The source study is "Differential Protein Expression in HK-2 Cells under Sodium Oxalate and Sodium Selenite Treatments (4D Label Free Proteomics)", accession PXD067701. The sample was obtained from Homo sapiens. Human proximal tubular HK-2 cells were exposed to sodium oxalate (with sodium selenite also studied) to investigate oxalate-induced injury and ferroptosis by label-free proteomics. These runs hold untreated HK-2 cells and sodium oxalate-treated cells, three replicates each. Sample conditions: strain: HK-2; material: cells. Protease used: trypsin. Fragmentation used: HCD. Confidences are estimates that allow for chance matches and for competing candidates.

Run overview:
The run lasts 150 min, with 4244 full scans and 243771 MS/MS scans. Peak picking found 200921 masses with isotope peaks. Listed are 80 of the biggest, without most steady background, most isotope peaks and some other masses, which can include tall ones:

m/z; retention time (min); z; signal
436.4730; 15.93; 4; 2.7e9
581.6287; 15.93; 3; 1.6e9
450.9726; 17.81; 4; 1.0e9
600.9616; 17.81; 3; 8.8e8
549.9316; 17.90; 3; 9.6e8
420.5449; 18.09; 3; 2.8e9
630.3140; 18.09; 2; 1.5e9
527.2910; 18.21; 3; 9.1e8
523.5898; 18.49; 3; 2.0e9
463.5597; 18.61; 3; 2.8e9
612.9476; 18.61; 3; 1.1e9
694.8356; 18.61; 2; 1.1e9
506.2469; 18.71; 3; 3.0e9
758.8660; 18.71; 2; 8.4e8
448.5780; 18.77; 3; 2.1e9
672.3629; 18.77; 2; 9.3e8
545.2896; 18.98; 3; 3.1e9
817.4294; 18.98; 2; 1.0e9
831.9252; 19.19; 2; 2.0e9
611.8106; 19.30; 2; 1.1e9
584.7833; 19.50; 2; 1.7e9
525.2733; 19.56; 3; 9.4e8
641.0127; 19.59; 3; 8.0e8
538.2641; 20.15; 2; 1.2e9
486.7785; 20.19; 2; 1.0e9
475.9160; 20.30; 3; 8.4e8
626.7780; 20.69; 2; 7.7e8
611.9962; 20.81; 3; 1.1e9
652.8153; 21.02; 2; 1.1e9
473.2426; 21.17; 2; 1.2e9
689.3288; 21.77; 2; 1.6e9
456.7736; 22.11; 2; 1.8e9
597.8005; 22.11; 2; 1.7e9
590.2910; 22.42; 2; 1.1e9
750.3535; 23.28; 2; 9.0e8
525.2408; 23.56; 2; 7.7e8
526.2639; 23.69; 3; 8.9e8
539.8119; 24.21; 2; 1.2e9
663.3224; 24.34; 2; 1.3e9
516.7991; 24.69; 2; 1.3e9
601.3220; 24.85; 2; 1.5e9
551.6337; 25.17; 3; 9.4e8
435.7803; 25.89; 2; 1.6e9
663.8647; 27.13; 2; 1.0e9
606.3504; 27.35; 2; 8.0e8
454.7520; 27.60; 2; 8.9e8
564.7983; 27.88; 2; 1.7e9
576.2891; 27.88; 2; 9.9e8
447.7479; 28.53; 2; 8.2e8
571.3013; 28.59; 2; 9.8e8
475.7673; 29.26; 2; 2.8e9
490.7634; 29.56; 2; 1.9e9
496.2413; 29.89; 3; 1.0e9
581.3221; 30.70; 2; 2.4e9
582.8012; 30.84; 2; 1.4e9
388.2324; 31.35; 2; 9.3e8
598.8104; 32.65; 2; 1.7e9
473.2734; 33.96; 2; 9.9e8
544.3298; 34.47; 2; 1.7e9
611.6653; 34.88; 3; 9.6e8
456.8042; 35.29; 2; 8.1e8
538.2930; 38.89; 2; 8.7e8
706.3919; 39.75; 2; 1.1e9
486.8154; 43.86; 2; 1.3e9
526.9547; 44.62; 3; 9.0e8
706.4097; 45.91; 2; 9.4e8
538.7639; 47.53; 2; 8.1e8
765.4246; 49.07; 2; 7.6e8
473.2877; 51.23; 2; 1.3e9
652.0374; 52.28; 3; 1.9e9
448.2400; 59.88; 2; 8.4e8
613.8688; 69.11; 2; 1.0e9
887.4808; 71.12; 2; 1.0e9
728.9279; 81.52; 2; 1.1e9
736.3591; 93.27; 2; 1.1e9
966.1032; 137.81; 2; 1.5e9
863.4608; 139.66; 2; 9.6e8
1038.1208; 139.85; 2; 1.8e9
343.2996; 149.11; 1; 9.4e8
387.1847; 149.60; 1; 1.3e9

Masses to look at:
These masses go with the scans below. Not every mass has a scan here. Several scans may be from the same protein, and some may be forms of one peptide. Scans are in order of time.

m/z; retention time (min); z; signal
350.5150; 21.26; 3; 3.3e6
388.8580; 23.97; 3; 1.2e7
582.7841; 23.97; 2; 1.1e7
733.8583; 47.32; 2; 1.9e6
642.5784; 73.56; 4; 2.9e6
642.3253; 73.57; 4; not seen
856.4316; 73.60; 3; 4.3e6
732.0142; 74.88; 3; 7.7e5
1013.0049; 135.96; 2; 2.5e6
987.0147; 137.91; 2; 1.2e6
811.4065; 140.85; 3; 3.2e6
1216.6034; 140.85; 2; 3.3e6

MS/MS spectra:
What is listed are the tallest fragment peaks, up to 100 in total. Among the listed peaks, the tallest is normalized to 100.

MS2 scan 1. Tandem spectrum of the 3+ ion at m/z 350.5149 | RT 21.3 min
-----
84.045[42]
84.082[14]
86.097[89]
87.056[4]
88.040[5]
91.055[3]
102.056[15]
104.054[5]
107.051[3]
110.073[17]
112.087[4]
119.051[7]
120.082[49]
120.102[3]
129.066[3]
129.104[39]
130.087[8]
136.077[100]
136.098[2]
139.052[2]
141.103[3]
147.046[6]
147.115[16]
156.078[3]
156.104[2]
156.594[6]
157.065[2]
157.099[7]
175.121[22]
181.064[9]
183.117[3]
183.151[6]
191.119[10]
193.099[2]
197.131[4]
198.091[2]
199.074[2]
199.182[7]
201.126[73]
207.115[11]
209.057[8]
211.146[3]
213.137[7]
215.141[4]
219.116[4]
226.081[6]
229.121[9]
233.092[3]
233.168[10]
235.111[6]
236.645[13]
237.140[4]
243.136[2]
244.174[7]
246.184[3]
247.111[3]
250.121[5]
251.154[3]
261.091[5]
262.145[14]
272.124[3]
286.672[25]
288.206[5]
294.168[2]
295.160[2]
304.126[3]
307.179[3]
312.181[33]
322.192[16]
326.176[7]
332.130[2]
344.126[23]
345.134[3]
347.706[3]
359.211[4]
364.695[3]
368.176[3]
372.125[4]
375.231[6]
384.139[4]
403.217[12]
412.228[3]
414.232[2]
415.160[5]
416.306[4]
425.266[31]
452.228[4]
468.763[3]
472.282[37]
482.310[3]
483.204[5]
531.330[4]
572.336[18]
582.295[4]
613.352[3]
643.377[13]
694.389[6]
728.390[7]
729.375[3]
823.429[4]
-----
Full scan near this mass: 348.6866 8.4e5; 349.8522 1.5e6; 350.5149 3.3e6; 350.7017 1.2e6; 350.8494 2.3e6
Assignments:
| m/z | ion |
|---|---|
| 175.121 | y1 |
| 312.181 | y2 |
| 156.594 | y2²⁺ |
| 425.266 | y3 |
| 213.137 | y3²⁺ |
| 572.336 | y4 |
| 286.672 | y4²⁺ |
| 643.377 | y5 |
| 322.192 | y5²⁺ |
| 294.168 | y2-H2O |
| 452.228 | y7-NH3²⁺ |
| 226.081 | b2-H2O |
| 102.056 | a1 |
| 191.119 | int AF-CO |
| 207.115 | int YA-CO |
| 219.116 | int AF |
| 235.111 | int YA |
| 251.154 | int LH |
| 84.045 | imm(E-H2O) |
| 86.097 | imm(L/I) |
| 87.056 | imm(N) |
| 110.073 | imm(H) |
| 112.087 | imm(R-NH3) |
| 120.082 | imm(F) |
| 136.077 | imm(Y) |
Match: ENYAFLHR
Reliability: 95%
From: DNA dC->dU-editing enzyme APOBEC-3B (APOBEC3B, Q9UH17)

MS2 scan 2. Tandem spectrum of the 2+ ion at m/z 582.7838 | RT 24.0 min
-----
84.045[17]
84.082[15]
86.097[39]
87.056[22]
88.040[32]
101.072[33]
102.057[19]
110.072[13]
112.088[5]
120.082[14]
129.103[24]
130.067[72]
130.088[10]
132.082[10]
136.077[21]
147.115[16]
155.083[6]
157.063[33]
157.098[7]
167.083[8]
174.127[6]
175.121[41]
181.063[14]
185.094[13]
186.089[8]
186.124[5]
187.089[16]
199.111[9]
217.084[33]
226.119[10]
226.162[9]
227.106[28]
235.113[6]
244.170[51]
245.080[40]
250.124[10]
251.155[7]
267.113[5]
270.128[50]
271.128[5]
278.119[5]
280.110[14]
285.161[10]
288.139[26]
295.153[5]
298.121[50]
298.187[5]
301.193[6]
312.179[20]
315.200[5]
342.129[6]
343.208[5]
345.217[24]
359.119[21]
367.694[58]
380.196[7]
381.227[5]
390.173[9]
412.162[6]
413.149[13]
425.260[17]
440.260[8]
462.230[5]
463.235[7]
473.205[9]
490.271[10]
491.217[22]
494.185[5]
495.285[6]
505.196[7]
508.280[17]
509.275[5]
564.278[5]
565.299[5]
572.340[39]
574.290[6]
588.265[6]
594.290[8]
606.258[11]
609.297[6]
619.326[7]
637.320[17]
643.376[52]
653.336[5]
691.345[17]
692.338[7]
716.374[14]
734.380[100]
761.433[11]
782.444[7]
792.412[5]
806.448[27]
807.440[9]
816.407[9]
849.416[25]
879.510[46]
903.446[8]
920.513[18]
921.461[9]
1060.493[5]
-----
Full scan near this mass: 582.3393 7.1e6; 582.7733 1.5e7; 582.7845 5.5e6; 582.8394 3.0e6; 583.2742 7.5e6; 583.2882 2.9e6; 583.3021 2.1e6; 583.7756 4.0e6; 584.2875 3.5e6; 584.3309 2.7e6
Compared with scan 1, this peptide measures about 115.03 Da heavier. Shared peaks include scan 1's y1, y2, y3, y4 and y5.
Assignments:
| m/z | ion |
|---|---|
| 175.121 | y1 |
| 312.179 | y2 |
| 425.260 | y3 |
| 572.340 | y4 |
| 643.376 | y5 |
| 806.448 | y6 |
| 245.080 | b2 |
| 359.119 | b3 |
| 295.153 | y2-NH3 |
| 903.446 | y7-NH3 |
| 88.040 | a1 |
| 217.084 | a2 |
| 84.045 | imm(E-H2O) |
| 86.097 | imm(L/I) |
| 87.056 | imm(N) |
| 102.057 | imm(E) |
| 110.072 | imm(H) |
| 112.088 | imm(R-NH3) |
| 120.082 | imm(F) |
| 136.077 | imm(Y) |
Match: DENYAFLHR
Reliability: 99%
From: DNA dC->dU-editing enzyme APOBEC-3B (APOBEC3B, Q9UH17)

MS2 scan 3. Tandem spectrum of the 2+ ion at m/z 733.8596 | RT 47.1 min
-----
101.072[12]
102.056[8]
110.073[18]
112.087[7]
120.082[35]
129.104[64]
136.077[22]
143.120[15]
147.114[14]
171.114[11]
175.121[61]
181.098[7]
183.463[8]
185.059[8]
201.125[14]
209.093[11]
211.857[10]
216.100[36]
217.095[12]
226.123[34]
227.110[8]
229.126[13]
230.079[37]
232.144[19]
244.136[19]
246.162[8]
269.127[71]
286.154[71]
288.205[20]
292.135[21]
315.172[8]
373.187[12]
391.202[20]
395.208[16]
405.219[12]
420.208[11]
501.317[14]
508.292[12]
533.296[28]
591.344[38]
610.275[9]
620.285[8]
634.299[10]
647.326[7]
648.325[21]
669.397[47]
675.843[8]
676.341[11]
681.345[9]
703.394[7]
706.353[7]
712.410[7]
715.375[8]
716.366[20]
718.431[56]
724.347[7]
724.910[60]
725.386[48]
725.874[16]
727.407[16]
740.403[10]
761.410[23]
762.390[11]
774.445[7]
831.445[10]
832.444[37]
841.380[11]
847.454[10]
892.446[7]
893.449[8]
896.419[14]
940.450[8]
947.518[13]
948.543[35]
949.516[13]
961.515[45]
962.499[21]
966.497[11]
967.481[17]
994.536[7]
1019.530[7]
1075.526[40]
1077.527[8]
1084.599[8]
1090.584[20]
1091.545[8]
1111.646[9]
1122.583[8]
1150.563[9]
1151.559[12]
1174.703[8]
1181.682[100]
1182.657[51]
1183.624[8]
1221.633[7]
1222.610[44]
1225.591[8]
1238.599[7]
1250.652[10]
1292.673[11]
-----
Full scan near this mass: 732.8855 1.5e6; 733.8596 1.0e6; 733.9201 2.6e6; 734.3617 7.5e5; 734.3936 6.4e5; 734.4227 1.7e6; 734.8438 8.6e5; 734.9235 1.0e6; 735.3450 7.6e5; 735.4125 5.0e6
Assignments:
| m/z | ion |
|---|---|
| 175.121 | y1 |
| 232.144 | y2 |
| 395.208 | y3 |
| 508.292 | y4 |
| 718.431 | y6 |
| 961.515 | y8 |
| 676.341 | y11²⁺ |
| 230.079 | b2 |
| 102.056 | imm(E) |
| 112.087 | imm(R-NH3) |
| 120.082 | imm(F) |
| 136.077 | imm(Y) |
Match: DNFENEPILYGR
Reliability: 99%
From: DNA dC->dU-editing enzyme APOBEC-3B (APOBEC3B, Q9UH17) (or a close relative)

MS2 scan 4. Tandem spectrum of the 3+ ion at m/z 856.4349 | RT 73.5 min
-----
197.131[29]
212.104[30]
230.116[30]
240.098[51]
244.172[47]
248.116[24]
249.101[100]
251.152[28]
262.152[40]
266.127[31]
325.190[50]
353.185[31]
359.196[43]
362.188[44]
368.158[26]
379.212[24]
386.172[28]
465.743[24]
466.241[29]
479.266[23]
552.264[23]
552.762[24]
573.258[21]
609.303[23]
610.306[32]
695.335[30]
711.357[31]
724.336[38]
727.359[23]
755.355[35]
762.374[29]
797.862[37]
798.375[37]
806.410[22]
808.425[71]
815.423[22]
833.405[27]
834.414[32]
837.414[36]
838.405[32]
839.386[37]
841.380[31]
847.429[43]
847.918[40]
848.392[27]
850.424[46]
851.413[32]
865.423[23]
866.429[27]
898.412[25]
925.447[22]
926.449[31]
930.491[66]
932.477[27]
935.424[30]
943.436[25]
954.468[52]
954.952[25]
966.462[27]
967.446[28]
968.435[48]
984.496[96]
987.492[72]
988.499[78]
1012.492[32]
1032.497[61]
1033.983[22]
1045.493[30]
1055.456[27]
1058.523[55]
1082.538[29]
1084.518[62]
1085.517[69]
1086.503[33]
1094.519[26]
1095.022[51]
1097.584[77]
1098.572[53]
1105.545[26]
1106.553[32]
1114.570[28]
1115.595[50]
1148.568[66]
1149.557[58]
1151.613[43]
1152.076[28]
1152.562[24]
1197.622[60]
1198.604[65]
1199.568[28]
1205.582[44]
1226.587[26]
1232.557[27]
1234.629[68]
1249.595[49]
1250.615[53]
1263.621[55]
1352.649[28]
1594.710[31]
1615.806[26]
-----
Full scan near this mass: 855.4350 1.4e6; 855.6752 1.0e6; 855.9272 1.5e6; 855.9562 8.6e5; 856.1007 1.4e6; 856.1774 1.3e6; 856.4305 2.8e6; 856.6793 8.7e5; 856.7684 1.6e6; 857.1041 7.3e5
Assignments:
| m/z | ion |
|---|---|
| 262.152 | y2 |
| 610.306 | y5 |
| 724.336 | y6 |
| 837.414 | y7 |
| 984.496 | y8 |
| 1097.584 | y9 |
| 1234.629 | y10 |
| 1615.806 | y14 |
| 808.425 | y14²⁺ |
| 1045.493 | y18²⁺ |
| 1095.022 | y19²⁺ |
| 266.127 | b2 |
| 379.212 | b3 |
| 966.462 | y8-H2O |
| 967.446 | y8-NH3 |
| 609.303 | y10-NH3²⁺ |
| 1086.503 | y19-NH3²⁺ |
| 248.116 | b2-H2O |
| 249.101 | b2-NH3 |
| 362.188 | b3-NH3 |
| 850.424 | precursor-H2O³⁺ |
Match: QHIVNDMNPGNLHLFINAYNSR
Reliability: 99%
From: Protein NDRG1 (NDRG1, Q92597)

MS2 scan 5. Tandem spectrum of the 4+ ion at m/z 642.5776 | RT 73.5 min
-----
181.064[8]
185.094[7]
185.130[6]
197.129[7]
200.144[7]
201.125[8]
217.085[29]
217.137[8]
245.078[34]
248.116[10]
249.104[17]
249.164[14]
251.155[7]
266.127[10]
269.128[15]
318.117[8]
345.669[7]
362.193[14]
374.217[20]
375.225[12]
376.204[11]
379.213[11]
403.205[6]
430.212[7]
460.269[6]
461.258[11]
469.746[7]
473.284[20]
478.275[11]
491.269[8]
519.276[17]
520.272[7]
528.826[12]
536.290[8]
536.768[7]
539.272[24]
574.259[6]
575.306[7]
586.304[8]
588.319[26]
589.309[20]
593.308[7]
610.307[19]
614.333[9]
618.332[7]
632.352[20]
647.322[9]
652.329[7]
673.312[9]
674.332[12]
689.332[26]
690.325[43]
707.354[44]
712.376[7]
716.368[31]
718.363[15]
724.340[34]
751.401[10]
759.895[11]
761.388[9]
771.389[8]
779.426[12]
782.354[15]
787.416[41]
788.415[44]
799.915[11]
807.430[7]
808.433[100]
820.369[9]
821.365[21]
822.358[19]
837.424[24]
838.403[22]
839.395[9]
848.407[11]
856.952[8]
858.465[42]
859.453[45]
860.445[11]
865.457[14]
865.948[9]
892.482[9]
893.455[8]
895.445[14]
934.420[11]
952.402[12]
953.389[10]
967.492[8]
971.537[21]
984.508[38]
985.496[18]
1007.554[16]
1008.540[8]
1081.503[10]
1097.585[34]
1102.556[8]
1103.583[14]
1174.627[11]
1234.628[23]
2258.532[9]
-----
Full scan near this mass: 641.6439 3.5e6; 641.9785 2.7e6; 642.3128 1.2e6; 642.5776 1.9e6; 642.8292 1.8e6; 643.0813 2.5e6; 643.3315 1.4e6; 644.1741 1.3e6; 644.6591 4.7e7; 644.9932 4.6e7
Same neutral mass as scan 4, in a different charge state and at about the same time. Recurring here: scan 4's b3, y5, y6, y7, y8, y9, y10 and y14²⁺.
Assignments:
| m/z | ion |
|---|---|
| 376.204 | y3 |
| 539.272 | y4 |
| 610.307 | y5 |
| 724.340 | y6 |
| 837.424 | y7 |
| 984.508 | y8 |
| 1097.585 | y9 |
| 1234.628 | y10 |
| 759.895 | y13²⁺ |
| 808.433 | y14²⁺ |
| 865.457 | y15²⁺ |
| 266.127 | b2 |
| 379.213 | b3 |
| 478.275 | b4 |
| 707.354 | b6 |
| 838.403 | b7 |
| 865.948 | b15²⁺ |
| 751.401 | y13-NH3²⁺ |
| 799.915 | y14-NH3²⁺ |
| 856.952 | y15-NH3²⁺ |
| 248.116 | b2-H2O |
| 249.104 | b2-NH3 |
| 362.193 | b3-NH3 |
| 460.269 | b4-H2O |
| 461.258 | b4-NH3 |
| 575.306 | b5-NH3 |
| 689.332 | b6-H2O |
| 690.325 | b6-NH3 |
| 345.669 | b6-NH3²⁺ |
| 820.369 | b7-H2O |
| 821.365 | b7-NH3 |
| 934.420 | b8-H2O |
| 269.128 | int NPG |
| 519.276 | int PGNLH |
Match: QHIVNDMNPGNLHLFINAYNSR
Reliability: 99%
From: Protein NDRG1 (NDRG1, Q92597)
Probable co-eluting peptide: DESSPYAAMLAAQDVAQR [z=3] - b2 245.078, y3 374.217, y4 473.284, y5 588.319, y7 787.416, y9 971.537

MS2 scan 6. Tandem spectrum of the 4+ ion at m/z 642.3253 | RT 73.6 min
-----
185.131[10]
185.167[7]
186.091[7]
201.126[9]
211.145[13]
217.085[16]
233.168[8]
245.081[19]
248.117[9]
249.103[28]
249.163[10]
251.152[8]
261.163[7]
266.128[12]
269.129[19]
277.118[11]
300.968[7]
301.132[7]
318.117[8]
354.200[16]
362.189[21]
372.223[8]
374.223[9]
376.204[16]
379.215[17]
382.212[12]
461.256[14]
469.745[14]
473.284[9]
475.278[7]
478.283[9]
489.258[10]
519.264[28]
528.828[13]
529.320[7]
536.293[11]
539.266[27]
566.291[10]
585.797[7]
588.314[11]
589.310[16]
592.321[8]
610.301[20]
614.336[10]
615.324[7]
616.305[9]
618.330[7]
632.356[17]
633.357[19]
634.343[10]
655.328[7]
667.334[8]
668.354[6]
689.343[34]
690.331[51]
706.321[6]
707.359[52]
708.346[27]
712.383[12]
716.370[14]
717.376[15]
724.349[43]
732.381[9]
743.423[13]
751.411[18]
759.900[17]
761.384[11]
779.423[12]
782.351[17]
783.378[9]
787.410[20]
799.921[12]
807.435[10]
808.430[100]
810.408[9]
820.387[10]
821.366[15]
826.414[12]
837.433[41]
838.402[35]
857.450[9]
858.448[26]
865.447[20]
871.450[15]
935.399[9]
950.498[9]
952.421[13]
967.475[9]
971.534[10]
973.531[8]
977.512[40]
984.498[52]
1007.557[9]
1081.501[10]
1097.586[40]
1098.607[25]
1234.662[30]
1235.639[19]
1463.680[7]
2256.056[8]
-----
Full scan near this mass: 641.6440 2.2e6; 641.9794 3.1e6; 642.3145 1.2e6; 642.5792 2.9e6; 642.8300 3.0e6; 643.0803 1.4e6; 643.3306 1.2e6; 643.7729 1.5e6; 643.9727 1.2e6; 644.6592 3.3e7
Against scan 5, this peptide measures about 1.01 Da lighter. Shared peaks include that scan's y5, y6, y7, y8, y9, y13²⁺, y14²⁺ and y15²⁺.
Assignments:
| m/z | ion |
|---|---|
| 376.204 | y3 |
| 539.266 | y4 |
| 610.301 | y5 |
| 724.349 | y6 |
| 837.433 | y7 |
| 984.498 | y8 |
| 1097.586 | y9 |
| 1234.662 | y10 |
| 759.900 | y13²⁺ |
| 808.430 | y14²⁺ |
| 865.447 | y15²⁺ |
| 249.103 | b2 |
| 362.189 | b3 |
| 461.256 | b4 |
| 690.331 | b6 |
| 706.321 | y6-H2O |
| 820.387 | y7-NH3 |
| 967.475 | y8-NH3 |
| 799.921 | y14-NH3²⁺ |
| 783.378 | b14-NH3²⁺ |
| 269.129 | int NPG |
| 382.212 | int PGNL |
| 478.283 | int NLHL |
| 632.356 | int PGNLHL |
Match: (pyro)-QHIVNDM(ox)NPGNLHLFINAYNSR
Reliability: 90%
From: Protein NDRG1 (NDRG1, Q92597)
Probable co-eluting peptide: DESSPYAAMLAAQDVAQR [z=3] - b2 245.081, y5 588.314, y7 787.410, y8 858.448, y9 971.534

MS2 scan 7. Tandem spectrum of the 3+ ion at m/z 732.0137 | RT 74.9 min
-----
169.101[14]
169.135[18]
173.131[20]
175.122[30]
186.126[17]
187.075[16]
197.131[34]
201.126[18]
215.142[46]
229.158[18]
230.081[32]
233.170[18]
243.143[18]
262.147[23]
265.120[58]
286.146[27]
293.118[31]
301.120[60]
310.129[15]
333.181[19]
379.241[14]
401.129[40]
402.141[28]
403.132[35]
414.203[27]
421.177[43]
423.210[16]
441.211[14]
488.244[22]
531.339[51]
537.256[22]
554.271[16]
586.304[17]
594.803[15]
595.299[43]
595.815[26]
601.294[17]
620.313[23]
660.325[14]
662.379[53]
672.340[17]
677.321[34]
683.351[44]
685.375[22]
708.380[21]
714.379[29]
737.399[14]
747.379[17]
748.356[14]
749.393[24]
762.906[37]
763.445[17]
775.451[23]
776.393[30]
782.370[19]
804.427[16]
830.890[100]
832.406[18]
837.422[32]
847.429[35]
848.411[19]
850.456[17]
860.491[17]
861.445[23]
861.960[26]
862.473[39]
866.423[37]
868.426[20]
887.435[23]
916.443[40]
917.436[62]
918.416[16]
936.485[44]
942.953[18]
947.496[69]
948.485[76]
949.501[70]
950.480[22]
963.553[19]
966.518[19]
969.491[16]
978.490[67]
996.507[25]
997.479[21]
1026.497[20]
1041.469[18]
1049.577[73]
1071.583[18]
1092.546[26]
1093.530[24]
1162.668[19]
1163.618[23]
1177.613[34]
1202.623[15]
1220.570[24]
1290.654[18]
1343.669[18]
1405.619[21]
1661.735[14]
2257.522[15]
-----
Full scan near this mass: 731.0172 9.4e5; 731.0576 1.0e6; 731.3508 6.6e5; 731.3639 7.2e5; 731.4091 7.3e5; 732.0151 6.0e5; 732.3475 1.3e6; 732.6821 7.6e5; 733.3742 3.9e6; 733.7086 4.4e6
Assignments:
| m/z | ion |
|---|---|
| 262.147 | y2 |
| 333.181 | y3 |
| 620.313 | y5 |
| 1026.497 | y8 |
| 1220.570 | y10 |
| 660.325 | y11²⁺ |
| 782.370 | y13²⁺ |
| 830.890 | y14²⁺ |
| 887.435 | y15²⁺ |
| 293.118 | b2 |
| 421.177 | b3 |
| 942.953 | y16-NH3²⁺ |
| 265.120 | a2 |
Match: YEQLPEDVGHC(cam)FVTWADK
Reliability: 90%
From: Triple functional domain protein (TRIO, O75962) (or a close relative)

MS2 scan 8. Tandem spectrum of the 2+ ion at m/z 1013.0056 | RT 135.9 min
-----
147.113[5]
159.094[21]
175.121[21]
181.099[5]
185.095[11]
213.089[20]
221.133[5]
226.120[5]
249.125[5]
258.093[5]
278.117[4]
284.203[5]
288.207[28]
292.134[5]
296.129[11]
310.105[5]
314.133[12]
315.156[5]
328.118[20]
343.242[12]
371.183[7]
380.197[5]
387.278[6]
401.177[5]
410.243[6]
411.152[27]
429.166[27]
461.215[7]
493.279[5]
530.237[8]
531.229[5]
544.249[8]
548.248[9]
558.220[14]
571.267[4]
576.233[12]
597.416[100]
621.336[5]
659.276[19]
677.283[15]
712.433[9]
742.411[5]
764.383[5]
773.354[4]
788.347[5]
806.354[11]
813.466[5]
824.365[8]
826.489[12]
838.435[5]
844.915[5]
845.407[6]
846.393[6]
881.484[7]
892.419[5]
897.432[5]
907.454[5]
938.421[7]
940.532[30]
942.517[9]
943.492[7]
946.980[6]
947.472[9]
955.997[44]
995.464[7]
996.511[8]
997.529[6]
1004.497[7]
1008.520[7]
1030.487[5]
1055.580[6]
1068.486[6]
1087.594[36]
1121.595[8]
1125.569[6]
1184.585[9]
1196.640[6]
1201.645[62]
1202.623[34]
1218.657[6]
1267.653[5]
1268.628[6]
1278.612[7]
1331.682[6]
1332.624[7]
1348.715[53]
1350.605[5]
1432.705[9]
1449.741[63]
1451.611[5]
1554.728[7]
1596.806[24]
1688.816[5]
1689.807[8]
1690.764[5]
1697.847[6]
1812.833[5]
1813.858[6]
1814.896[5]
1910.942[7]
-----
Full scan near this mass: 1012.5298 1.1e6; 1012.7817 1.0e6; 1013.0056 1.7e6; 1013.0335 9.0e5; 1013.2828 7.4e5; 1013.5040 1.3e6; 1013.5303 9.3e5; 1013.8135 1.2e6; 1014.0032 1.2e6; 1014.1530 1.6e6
Assignments:
| m/z | ion |
|---|---|
| 175.121 | y1 |
| 288.207 | y2 |
| 387.278 | y3 |
| 597.416 | y5 |
| 712.433 | y6 |
| 826.489 | y7 |
| 940.532 | y8 |
| 1087.594 | y9 |
| 1201.645 | y10 |
| 1348.715 | y11 |
| 1449.741 | y12 |
| 1596.806 | y13 |
| 213.089 | b2 |
| 328.118 | b3 |
| 429.166 | b4 |
| 576.233 | b5 |
| 677.283 | b6 |
| 824.365 | b7 |
| 1331.682 | y11-NH3 |
| 946.980 | y16-NH3²⁺ |
| 310.105 | b3-H2O |
| 411.152 | b4-H2O |
| 558.220 | b5-H2O |
| 659.276 | b6-H2O |
| 806.354 | b7-H2O |
| 185.095 | a2 |
| 1004.497 | precursor-NH3²⁺ |
| 221.133 | int TF-CO |
| 249.125 | int TF |
Match: DPDTFTFNFNNDPLVLR
Reliability: 99%
From: DNA dC->dU-editing enzyme APOBEC-3B (APOBEC3B, Q9UH17)

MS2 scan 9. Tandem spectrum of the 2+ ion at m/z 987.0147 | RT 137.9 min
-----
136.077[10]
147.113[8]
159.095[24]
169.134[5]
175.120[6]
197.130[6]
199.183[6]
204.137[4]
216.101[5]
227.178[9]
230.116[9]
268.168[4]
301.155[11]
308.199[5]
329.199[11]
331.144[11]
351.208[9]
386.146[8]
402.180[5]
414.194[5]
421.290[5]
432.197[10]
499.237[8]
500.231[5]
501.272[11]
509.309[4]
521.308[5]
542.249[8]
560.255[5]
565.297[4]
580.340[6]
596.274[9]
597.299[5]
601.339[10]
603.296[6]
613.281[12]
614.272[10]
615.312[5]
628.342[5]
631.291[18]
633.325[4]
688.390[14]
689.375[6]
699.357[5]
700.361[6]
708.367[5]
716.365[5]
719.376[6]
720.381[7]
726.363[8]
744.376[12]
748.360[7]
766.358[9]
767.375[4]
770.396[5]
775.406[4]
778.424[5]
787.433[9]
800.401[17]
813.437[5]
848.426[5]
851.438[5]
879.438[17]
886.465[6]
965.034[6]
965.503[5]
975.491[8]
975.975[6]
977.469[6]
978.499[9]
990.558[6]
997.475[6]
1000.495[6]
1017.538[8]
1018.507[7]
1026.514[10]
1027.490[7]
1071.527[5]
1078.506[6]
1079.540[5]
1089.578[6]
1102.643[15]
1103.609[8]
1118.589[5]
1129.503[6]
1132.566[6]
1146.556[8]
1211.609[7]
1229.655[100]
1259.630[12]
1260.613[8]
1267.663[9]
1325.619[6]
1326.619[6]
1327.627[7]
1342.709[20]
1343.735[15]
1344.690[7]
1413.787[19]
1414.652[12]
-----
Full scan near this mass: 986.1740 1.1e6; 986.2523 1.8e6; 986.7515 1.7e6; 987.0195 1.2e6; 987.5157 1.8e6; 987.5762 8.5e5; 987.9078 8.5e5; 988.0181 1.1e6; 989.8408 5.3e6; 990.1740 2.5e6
Assignments:
| m/z | ion |
|---|---|
| 147.113 | y1 |
| 204.137 | y2 |
| 351.208 | y3 |
| 601.339 | y5 |
| 688.390 | y6 |
| 787.433 | y7 |
| 1017.538 | y9 |
| 1132.566 | y10 |
| 1229.655 | y11 |
| 615.312 | y11²⁺ |
| 1342.709 | y12 |
| 1413.787 | y13 |
| 331.144 | b3 |
| 432.197 | b4 |
| 560.255 | b5 |
| 631.291 | b6 |
| 744.376 | b7 |
| 1211.609 | y11-H2O |
| 813.437 | y15-NH3²⁺ |
| 542.249 | b5-H2O |
| 613.281 | b6-H2O |
| 614.272 | b6-NH3 |
| 726.363 | b7-H2O |
| 603.296 | a6 |
| 978.499 | precursor-NH3²⁺ |
| 301.155 | int TQA |
| 159.095 | imm(W) |
Match: SGWTQALPDMVVSHLFGK
Reliability: 99%
From: Protein NDRG1 (NDRG1, Q92597)

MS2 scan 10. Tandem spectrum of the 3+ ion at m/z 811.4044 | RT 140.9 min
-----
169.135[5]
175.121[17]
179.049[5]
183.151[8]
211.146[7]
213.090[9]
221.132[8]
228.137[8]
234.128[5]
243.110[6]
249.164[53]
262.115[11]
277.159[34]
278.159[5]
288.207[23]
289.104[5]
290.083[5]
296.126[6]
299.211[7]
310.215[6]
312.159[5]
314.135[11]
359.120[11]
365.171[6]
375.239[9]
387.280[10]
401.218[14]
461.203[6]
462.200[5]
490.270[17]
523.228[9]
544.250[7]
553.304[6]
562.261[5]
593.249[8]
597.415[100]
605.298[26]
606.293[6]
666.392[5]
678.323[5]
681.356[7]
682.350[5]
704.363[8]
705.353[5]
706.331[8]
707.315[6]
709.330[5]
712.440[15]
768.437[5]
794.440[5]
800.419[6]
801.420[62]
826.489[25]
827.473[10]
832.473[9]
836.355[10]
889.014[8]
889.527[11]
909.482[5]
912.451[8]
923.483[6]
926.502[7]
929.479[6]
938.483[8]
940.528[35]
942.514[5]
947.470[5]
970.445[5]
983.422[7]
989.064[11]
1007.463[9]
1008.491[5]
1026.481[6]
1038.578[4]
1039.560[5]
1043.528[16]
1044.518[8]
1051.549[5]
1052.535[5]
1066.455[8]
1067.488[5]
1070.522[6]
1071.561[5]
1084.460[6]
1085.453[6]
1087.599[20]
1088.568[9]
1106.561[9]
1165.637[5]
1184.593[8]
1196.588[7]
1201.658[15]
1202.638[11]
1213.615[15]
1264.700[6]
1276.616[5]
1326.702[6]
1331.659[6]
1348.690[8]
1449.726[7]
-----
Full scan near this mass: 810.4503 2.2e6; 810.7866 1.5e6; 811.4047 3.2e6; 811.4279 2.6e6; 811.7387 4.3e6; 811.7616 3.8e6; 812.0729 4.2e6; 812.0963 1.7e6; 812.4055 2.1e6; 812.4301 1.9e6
Against scan 8, this peptide measures about 407.19 Da heavier. Shared peaks include that scan's y3, y5, y6, y7, y8, y9, y10 and y11. Moved by the same mass: that scan's b4 to 836.355 (b7 here), b5 to 983.422 (b8 here), b6 to 1084.460 (b9 here).
Assignments:
| m/z | ion |
|---|---|
| 175.121 | y1 |
| 288.207 | y2 |
| 387.280 | y3 |
| 597.415 | y5 |
| 299.211 | y5²⁺ |
| 712.440 | y6 |
| 826.489 | y7 |
| 940.528 | y8 |
| 1087.599 | y9 |
| 1201.658 | y10 |
| 1348.690 | y11 |
| 277.159 | b2 |
| 523.228 | b4 |
| 836.355 | b7 |
| 983.422 | b8 |
| 1084.460 | b9 |
| 923.483 | y8-NH3 |
| 1184.593 | y10-NH3 |
| 1331.659 | y11-NH3 |
| 1066.455 | b9-H2O |
| 249.164 | a2 |
| 296.126 | int PDT-H2O |
| 310.215 | int PLV |
| 314.135 | int PDT |
| 461.203 | int PDTF |
| 709.330 | int PDTFTF |
Match: YLMDPDTFTFNFNNDPLVLR
Reliability: 99%
From: DNA dC->dU-editing enzyme APOBEC-3B (APOBEC3B, Q9UH17)

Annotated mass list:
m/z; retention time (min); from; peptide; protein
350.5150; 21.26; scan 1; ENYAFLHR; APOBEC3B
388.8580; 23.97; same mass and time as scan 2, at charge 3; DENYAFLHR; APOBEC3B
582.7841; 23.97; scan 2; DENYAFLHR; APOBEC3B
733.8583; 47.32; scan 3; DNFENEPILYGR; APOBEC3B (or a close relative)
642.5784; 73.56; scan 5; QHIVNDMNPGNLHLFINAYNSR; NDRG1
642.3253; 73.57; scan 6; (pyro)-QHIVNDM(ox)NPGNLHLFINAYNSR; NDRG1
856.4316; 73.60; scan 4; QHIVNDMNPGNLHLFINAYNSR; NDRG1
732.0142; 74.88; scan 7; YEQLPEDVGHC(cam)FVTWADK; TRIO (or a close relative)
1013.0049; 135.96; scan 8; DPDTFTFNFNNDPLVLR; APOBEC3B
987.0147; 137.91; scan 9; SGWTQALPDMVVSHLFGK; NDRG1
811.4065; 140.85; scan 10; YLMDPDTFTFNFNNDPLVLR; APOBEC3B
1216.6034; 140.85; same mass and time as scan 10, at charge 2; YLMDPDTFTFNFNNDPLVLR; APOBEC3B

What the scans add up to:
- Scans 1, 2, 3, 8 and 10: 5 peptides of DNA dC->dU-editing enzyme APOBEC-3B (APOBEC3B, Q9UH17). These scans cover residues 19-30, 175-183 and 191-210 of its 382 residues. 1 of the peptides could also come from a close relative.
- Scans 4, 5, 6 and 9: 2 peptides of Protein NDRG1 (NDRG1, Q92597). These scans cover residues 181-198 and 213-234 of its 394 residues.